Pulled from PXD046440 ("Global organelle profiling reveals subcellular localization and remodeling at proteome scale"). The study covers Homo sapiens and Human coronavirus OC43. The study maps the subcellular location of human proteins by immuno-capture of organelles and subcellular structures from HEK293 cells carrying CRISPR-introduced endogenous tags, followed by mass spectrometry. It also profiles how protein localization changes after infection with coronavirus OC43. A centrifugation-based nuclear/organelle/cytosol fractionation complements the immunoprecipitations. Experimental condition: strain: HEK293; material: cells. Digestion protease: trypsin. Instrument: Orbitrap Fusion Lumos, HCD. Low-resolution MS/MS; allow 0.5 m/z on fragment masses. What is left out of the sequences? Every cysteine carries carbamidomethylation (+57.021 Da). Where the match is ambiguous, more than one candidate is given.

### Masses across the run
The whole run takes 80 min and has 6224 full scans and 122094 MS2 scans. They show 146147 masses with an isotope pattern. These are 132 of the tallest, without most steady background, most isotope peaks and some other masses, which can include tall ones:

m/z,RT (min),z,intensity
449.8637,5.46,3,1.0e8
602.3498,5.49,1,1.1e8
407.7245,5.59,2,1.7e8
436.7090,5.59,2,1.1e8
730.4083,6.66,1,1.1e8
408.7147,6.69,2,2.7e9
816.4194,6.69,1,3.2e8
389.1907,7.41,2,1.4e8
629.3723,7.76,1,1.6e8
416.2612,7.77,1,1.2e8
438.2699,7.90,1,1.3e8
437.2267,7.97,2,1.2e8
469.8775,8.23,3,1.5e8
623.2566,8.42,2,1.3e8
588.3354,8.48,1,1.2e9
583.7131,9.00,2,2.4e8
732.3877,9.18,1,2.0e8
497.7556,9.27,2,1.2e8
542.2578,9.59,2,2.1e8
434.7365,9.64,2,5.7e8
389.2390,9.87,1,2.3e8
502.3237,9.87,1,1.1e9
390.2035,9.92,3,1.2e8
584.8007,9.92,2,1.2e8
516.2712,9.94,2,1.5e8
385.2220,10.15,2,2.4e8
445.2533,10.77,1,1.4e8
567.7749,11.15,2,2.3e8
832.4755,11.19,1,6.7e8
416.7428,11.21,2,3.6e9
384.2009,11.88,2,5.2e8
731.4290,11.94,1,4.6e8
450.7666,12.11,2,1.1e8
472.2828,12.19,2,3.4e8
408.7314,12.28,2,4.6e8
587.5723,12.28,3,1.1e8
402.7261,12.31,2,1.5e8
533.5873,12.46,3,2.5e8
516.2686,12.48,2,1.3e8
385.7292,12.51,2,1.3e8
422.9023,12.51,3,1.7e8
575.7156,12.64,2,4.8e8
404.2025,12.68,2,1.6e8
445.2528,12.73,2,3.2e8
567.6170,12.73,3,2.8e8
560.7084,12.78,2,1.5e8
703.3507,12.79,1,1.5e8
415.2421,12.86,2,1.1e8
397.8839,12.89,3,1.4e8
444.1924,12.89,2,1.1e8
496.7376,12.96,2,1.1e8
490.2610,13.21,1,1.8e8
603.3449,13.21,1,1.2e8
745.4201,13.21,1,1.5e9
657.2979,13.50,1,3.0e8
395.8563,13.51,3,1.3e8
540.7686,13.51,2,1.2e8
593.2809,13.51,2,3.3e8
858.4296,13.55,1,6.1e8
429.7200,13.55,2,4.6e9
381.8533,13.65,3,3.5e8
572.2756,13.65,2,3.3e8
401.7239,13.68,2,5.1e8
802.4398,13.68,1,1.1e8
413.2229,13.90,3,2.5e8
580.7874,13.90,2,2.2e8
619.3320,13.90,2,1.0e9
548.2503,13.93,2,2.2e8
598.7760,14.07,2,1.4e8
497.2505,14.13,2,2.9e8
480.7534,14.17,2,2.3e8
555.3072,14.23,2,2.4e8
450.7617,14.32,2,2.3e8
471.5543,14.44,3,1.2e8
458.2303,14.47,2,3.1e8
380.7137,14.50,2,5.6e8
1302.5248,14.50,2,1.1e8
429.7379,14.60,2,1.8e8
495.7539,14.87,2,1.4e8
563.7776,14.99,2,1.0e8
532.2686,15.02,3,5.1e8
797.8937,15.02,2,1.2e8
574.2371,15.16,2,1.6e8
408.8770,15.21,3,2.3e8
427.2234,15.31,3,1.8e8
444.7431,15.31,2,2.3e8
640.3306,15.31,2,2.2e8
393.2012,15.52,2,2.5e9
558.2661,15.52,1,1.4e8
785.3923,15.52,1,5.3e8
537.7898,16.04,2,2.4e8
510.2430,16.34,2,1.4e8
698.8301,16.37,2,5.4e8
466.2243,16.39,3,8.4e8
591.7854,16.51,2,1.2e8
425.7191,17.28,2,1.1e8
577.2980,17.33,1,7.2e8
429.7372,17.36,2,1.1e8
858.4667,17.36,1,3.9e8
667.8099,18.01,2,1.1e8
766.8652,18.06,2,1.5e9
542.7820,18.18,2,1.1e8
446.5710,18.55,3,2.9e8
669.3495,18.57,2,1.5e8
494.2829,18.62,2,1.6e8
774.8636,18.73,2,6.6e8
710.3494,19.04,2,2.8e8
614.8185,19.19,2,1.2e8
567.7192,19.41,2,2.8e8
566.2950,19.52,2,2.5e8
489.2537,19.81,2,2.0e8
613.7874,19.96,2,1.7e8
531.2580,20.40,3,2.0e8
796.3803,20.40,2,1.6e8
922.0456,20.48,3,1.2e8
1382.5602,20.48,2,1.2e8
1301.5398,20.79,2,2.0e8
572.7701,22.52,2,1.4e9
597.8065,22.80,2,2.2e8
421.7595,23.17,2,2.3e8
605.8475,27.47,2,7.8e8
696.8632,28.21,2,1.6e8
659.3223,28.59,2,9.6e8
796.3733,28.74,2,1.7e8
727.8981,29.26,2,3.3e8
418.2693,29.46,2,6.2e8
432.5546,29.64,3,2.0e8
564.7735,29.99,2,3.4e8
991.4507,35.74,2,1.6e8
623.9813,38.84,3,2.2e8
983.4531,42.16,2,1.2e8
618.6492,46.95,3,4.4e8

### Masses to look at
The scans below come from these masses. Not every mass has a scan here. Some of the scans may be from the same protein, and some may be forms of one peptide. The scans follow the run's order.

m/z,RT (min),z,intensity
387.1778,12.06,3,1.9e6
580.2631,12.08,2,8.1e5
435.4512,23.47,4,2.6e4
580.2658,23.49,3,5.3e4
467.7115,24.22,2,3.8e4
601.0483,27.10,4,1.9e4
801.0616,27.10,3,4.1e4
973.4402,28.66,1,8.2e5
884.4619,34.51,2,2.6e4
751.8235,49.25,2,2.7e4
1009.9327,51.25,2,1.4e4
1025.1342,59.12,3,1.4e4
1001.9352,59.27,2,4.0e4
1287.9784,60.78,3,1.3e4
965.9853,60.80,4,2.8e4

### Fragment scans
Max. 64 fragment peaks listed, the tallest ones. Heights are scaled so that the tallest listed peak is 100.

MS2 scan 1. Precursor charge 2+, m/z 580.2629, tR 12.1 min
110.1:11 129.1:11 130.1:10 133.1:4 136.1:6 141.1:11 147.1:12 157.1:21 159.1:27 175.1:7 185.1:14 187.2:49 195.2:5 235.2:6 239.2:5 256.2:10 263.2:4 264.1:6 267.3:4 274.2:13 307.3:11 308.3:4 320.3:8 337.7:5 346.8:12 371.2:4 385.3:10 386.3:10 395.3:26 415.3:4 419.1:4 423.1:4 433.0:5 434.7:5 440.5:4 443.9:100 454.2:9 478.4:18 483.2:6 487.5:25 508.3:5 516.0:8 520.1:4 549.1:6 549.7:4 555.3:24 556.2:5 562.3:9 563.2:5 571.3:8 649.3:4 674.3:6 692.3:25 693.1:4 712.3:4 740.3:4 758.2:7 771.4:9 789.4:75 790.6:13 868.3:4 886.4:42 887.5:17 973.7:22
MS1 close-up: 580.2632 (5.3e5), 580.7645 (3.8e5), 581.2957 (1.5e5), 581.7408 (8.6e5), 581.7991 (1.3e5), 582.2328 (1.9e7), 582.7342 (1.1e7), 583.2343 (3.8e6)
Fragment matches: 147.1 -> y1, 307.3 -> y2, 454.2 -> y3, 555.3 -> y4, 692.3 -> y5, 346.8 -> y5++, 789.4 -> y6, 395.3 -> y6++, 886.4 -> y7, 443.9 -> y7++, 973.7 -> y8, 487.5 -> y8++, 187.2 -> b2, 274.2 -> b3, 371.2 -> b4, 129.1 -> y1-H2O, 674.3 -> y5-H2O, 771.4 -> y6-H2O, 868.3 -> y7-H2O, 478.4 -> y8-H2O++, 256.2 -> b3-H2O, 159.1 -> a2, 571.3 -> precursor-H2O++, 110.1 -> imm. H, 556.2 -> y4 M+1, 790.6 -> y6 M+1, 887.5 -> y7 M+1
Sequence: GESPPHTFCK
Probability correct: 99%
Alternatives: -
From: C-myc promoter-binding protein (DENND4A, Q7Z401)

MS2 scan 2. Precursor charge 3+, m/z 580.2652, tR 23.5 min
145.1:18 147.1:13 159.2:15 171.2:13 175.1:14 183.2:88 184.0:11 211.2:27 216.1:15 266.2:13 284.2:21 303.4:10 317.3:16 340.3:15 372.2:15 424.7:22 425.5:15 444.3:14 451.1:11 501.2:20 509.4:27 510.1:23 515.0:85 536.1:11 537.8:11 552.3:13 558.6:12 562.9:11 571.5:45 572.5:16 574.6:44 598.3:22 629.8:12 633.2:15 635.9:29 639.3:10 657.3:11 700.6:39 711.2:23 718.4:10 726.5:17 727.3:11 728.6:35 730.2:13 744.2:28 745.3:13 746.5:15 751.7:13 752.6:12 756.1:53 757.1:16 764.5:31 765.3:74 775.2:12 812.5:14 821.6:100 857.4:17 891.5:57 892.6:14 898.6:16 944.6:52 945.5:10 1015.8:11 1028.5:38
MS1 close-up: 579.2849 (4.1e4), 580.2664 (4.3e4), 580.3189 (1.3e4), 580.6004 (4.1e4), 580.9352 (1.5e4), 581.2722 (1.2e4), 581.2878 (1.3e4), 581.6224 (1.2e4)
Fragment matches: 147.1 -> y1, 284.2 -> y2, 444.3 -> y3, 744.2 -> y6, 891.5 -> y7, 1028.5 -> y8, 515.0 -> y8++, 571.5 -> y9++, 635.9 -> y10++, 700.6 -> y11++, 765.3 -> y12++, 821.6 -> y13++, 211.2 -> b2, 340.3 -> b3, 598.3 -> b5, 711.2 -> b6, 728.6 -> b12++, 266.2 -> y2-H2O, 183.2 -> a2, 424.7 -> b7++ or y10+++, 574.6 -> precursor-H2O+++, 745.3 -> y6 M+1, 892.6 -> y7 M+1
Sequence: PLEEEIHFNDACHK
Probability correct: 99%
Alternatives: -
From: C-myc promoter-binding protein (DENND4A, Q7Z401)

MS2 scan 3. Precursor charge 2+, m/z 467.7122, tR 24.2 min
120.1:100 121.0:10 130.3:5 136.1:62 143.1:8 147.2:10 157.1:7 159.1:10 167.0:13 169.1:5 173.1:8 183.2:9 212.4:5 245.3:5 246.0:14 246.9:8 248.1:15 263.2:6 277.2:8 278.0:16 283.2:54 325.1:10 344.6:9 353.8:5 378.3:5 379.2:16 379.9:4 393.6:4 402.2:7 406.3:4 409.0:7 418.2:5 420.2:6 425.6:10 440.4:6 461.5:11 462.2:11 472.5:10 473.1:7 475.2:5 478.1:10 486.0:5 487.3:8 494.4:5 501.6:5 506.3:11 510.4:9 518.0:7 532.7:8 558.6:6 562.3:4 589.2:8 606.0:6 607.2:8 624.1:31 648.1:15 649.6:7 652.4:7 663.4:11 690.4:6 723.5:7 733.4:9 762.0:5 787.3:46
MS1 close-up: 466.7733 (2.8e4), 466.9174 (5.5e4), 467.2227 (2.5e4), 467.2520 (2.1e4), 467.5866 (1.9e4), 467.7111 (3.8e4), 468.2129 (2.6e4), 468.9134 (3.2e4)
Fragment matches: 147.2 -> y1, 248.1 -> y2, 379.2 -> y3, 510.4 -> y4, 624.1 -> y5, 787.3 -> y6, 607.2 -> y5-NH3, 283.2 -> a2, 136.1 -> imm. Y
Sequence: FYNMMTK
Probability correct: 98%
Alternatives: -
From: C-myc promoter-binding protein (DENND4A, Q7Z401)

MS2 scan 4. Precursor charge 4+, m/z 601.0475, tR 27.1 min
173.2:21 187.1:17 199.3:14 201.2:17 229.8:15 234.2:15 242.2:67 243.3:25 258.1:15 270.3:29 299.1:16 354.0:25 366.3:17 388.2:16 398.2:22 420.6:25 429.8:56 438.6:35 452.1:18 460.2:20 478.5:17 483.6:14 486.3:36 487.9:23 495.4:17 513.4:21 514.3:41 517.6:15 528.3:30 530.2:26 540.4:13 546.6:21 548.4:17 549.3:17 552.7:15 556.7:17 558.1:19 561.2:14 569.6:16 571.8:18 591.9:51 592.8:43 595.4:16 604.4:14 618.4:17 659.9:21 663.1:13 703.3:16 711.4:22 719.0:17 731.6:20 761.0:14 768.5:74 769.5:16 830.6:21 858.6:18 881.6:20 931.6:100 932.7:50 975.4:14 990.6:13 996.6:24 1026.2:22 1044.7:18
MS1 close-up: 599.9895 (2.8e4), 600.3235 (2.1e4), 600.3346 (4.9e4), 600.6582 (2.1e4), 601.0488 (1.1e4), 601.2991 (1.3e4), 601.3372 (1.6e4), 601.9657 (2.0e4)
Fragment matches: 234.2 -> y2, 548.4 -> y5, 711.4 -> y6, 768.5 -> y7, 881.6 -> y8, 996.6 -> y9, 438.6 -> b8++, 495.4 -> b9++, 659.9 -> b13++, 703.3 -> b14++, 761.0 -> b15++, 528.3 -> b5-H2O, 769.5 -> y7 M+1
Sequence: HAHLSQTTLSGGQSDLGYNSLSK
Probability correct: 99%
Alternatives: -
From: C-myc promoter-binding protein (DENND4A, Q7Z401)

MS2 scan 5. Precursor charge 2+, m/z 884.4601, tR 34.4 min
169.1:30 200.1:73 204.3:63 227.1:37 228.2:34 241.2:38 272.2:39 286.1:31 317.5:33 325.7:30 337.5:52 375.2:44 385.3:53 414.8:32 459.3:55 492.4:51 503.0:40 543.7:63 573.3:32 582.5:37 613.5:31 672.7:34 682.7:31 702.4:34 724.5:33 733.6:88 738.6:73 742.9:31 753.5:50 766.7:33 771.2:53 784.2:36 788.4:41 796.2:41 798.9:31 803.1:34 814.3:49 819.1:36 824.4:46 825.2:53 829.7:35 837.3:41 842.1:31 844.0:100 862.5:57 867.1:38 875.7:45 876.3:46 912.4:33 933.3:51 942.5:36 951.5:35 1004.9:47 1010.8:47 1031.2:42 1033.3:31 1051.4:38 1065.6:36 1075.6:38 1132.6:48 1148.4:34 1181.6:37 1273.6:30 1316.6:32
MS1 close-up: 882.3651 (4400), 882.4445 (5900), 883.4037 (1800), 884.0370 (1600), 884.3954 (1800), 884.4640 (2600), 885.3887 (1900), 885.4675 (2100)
Fragment matches: 459.3 -> y4, 724.5 -> y6, 837.3 -> y7, 951.5 -> y8, 1065.6 -> y9, 771.2 -> y13++, 375.2 -> b3, 1181.6 -> b10, 200.1 -> a2 or y2-H2O, 875.7 -> precursor-H2O++
Sequence: NLM(+15.99)NTLNNLHQQLAK
Probability correct: 99%
Alternatives: -
From: C-myc promoter-binding protein (DENND4A, Q7Z401)

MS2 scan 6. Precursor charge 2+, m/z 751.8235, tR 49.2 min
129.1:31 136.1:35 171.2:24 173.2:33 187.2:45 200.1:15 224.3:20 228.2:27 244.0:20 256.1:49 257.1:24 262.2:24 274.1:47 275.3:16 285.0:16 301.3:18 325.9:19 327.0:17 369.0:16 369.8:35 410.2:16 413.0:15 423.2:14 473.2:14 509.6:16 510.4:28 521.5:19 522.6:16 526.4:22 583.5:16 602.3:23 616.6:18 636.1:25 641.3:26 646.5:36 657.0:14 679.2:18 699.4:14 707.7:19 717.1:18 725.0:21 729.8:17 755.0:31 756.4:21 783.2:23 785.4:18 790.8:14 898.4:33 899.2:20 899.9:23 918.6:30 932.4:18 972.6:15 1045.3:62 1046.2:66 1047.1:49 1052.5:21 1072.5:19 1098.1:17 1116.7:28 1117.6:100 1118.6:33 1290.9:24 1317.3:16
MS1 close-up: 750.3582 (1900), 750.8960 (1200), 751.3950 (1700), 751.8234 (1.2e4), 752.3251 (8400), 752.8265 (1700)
Fragment matches: 262.2 -> y2, 521.5 -> y4, 636.1 -> y5, 898.4 -> y7, 1045.3 -> y8, 1116.7 -> y9, 187.2 -> b2, 274.1 -> b3, 129.1 -> y1-H2O, 256.1 -> b3-H2O, 899.2 -> y7 M+1
Sequence: DASLAFFDDCVDK
Probability correct: 99%
Alternatives: -
From: C-myc promoter-binding protein (DENND4A, Q7Z401)

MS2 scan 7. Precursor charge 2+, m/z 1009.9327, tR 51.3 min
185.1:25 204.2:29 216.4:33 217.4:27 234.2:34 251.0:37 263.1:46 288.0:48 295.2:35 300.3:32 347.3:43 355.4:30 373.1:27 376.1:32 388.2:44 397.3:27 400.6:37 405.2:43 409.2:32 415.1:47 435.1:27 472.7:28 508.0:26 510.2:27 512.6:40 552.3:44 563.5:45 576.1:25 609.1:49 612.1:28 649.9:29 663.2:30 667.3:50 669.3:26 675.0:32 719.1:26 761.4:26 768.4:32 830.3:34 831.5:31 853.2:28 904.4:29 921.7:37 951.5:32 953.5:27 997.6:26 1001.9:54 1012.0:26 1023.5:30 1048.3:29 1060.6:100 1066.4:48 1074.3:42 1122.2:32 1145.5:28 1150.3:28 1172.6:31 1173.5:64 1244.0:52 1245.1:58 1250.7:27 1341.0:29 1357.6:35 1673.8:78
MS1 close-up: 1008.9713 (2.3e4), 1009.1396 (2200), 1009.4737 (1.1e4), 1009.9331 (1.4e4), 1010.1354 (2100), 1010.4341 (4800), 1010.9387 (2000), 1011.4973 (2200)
Fragment matches: 204.2 -> y2, 405.2 -> y4, 552.3 -> y5, 667.3 -> y6, 830.3 -> y7, 1172.6 -> y10, 288.0 -> b3, 663.2 -> b6, 373.1 -> a4
Sequence: DDGLM(+15.99)DLAINDYDFNSGK
Probability correct: 99%
Alternatives: -
From: C-myc promoter-binding protein (DENND4A, Q7Z401)

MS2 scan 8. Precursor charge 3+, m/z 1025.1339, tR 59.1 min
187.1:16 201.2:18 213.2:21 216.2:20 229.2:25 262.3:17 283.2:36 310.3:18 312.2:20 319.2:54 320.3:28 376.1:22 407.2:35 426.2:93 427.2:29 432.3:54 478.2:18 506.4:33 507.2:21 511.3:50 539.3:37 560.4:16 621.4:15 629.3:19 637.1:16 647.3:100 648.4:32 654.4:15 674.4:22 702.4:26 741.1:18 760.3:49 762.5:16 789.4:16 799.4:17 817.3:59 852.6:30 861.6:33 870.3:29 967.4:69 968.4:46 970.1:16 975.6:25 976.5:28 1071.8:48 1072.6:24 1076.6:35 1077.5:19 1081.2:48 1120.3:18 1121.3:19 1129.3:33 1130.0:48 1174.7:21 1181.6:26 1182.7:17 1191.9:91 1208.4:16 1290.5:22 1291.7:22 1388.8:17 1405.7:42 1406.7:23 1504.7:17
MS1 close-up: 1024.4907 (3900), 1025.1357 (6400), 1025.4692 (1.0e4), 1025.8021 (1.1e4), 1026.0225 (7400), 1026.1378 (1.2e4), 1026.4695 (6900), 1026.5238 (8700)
Fragment matches: 262.3 -> y2, 319.2 -> y3, 432.3 -> y4, 560.4 -> y5, 647.3 -> y6, 760.3 -> y7, 861.6 -> y8, 975.6 -> y9, 1076.6 -> y10, 1405.7 -> y13, 1504.7 -> y14, 1129.3 -> y21++, 426.2 -> b3, 539.3 -> b4, 702.4 -> b5, 817.3 -> b6, 629.3 -> y6-H2O, 1174.7 -> y11-NH3, 1120.3 -> y21-H2O++, 799.4 -> b6-H2O, 283.2 -> a2, 511.3 -> a4, 674.4 -> a5, 789.4 -> a6, 427.2 -> b3 M+1, 648.4 -> y6 M+1, 1077.5 -> y10 M+1
Sequence: YFDLYDPPPDVSCVDVDTNTISQIGDK
Probability correct: 99%
Alternatives: -
From: C-myc promoter-binding protein (DENND4A, Q7Z401)

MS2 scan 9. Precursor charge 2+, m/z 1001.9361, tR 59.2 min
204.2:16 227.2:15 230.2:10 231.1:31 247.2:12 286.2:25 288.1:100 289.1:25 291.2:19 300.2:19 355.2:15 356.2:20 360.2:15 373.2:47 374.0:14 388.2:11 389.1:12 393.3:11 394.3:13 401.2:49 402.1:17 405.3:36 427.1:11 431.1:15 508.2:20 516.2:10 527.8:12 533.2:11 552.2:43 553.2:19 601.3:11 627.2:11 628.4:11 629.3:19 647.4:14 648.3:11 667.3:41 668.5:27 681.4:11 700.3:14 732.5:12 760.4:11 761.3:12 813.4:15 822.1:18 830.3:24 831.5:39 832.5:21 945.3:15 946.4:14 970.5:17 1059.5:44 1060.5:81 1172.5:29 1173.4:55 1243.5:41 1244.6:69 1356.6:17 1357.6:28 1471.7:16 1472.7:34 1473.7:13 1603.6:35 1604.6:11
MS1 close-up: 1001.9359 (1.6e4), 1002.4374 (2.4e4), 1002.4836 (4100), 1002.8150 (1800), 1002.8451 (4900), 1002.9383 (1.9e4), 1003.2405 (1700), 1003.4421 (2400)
Compared with scan 7, this peptide measures about 15.99 Da lighter. The peaks in common include that scan's b3, y2, y4, y5, y6, y7 and y10.
Fragment matches: 204.2 -> y2, 291.2 -> y3, 405.3 -> y4, 552.2 -> y5, 667.3 -> y6, 830.3 -> y7, 945.3 -> y8, 1059.5 -> y9, 1172.5 -> y10, 1243.5 -> y11, 1356.6 -> y12, 1471.7 -> y13, 231.1 -> b2, 288.1 -> b3, 401.2 -> b4, 760.4 -> b7, 831.5 -> b8, 1173.4 -> b11, 388.2 -> y4-NH3, 629.3 -> b6-H2O, 373.2 -> a4, 813.4 -> b8-H2O or y7-NH3, 402.1 -> b4 M+1, 553.2 -> y5 M+1, 832.5 -> b8 M+1
Sequence: DDGLMDLAINDYDFNSGK
Probability correct: 99%
Alternatives: -
From: C-myc promoter-binding protein (DENND4A, Q7Z401)

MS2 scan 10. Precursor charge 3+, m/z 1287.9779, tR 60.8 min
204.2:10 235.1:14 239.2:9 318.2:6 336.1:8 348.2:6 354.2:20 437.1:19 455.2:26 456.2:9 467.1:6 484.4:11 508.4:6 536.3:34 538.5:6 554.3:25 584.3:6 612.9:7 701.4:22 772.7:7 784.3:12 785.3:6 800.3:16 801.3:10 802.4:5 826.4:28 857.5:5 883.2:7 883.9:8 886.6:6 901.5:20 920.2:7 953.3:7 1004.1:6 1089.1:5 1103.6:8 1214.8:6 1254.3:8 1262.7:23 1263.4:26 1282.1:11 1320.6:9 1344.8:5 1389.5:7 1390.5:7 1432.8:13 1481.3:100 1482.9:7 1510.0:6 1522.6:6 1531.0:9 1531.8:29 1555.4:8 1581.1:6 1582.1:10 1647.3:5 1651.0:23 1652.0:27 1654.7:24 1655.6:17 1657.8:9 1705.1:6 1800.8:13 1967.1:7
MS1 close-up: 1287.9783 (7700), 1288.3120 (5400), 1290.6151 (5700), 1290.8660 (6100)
Fragment matches: 484.4 -> y4, 1344.8 -> y11, 1652.0 -> y14, 826.4 -> y14++, 1967.1 -> y17, 1214.8 -> y21++, 1263.4 -> y22++, 1432.8 -> y25++, 1481.3 -> y26++, 1531.8 -> y27++, 1654.7 -> y29++, 1103.6 -> y29+++, 354.2 -> b3, 455.2 -> b4, 554.3 -> b5, 701.4 -> b6, 901.5 -> b8, 612.9 -> b11++, 1531.0 -> b27++, 1254.3 -> y22-H2O++, 336.1 -> b3-H2O, 536.3 -> b5-H2O, 1282.1 -> precursor-H2O+++, 456.2 -> b4 M+1
Sequence: SEHTVFVTPPEIPHLPNGEEPPLQ(+0.98)YSYNGFPVLR
Probability correct: 65%
Alternatives: SEHTVFVTPPEIPHLPN(+0.98)GEEPPLQYSYNGFPVLR, 10%; SEHTVFVTPPEIPHLPNGEEPPLQYSYN(+0.98)GFPVLR, 5%
Same sequence; the site is what is uncertain.
From: C-myc promoter-binding protein (DENND4A, Q7Z401)

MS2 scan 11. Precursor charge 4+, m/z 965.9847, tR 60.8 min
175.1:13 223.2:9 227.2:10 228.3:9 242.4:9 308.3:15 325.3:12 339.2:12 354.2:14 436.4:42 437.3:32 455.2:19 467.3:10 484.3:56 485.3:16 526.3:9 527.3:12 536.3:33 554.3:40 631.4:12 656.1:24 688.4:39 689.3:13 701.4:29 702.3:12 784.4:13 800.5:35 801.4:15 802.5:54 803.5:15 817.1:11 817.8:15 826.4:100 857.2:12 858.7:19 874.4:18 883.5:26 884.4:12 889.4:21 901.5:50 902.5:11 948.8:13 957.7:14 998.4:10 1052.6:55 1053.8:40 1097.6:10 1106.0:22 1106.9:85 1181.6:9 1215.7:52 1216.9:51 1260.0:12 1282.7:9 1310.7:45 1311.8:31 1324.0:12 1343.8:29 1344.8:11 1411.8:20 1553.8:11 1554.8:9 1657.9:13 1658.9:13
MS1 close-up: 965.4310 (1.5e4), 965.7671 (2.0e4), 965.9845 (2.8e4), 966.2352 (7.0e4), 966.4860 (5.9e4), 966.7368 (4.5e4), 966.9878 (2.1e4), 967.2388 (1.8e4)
Fragment matches: 175.1 -> y1, 484.3 -> y4, 631.4 -> y5, 688.4 -> y6, 802.5 -> y7, 1052.6 -> y9, 1215.7 -> y10, 1343.8 -> y11, 1553.8 -> y13, 354.2 -> b3, 455.2 -> b4, 554.3 -> b5, 701.4 -> b6, 800.5 -> b7, 901.5 -> b8, 948.8 -> b17++, 1106.0 -> b20++, 1260.0 -> b23++, 1324.0 -> b24++, 467.3 -> y4-NH3, 784.4 -> y7-H2O, 536.3 -> b5-H2O, 883.5 -> b8-H2O, 526.3 -> a5, 485.3 -> y4 M+1, 689.3 -> y6 M+1, 702.3 -> b6 M+1, 801.4 -> b7 M+1, 803.5 -> y7 M+1, 884.4 -> b8-H2O M+1, 902.5 -> b8 M+1, 1053.8 -> y9 M+1, 1344.8 -> y11 M+1, 1554.8 -> y13 M+1
Sequence: SEHTVFVTPPEIPHLPNGEEPPLQYSYNGFPVLR
Probability correct: 99%
Alternatives: -
From: C-myc promoter-binding protein (DENND4A, Q7Z401)

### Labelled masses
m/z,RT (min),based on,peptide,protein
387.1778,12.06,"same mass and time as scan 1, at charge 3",GESPPHTFCK,DENND4A
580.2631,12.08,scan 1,GESPPHTFCK,DENND4A
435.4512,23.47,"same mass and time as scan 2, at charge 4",PLEEEIHFNDACHK,DENND4A
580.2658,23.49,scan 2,PLEEEIHFNDACHK,DENND4A
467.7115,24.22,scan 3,FYNMMTK,DENND4A
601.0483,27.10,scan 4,HAHLSQTTLSGGQSDLGYNSLSK,DENND4A
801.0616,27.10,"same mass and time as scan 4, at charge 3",HAHLSQTTLSGGQSDLGYNSLSK,DENND4A
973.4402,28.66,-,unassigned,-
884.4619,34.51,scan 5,NLM(+15.99)NTLNNLHQQLAK,DENND4A
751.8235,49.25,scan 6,DASLAFFDDCVDK,DENND4A
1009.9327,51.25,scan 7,DDGLM(+15.99)DLAINDYDFNSGK,DENND4A
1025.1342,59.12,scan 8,YFDLYDPPPDVSCVDVDTNTISQIGDK,DENND4A
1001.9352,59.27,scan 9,DDGLMDLAINDYDFNSGK,DENND4A
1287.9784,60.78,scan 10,SEHTVFVTPPEIPHLPNGEEPPLQ(+0.98)YSYNGFPVLR (site uncertain),DENND4A
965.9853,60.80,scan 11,SEHTVFVTPPEIPHLPNGEEPPLQYSYNGFPVLR,DENND4A

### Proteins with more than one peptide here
- Scans 1, 2, 3, 4, 5, 6, 7, 8, 9, 10 and 11: 9 peptides of C-myc promoter-binding protein (DENND4A, Q7Z401). These scans cover residues 24-37, 169-178, 474-500, 515-529, 536-553, 615-621, 639-651, 671-704 and 891-913 of its 1863 residues.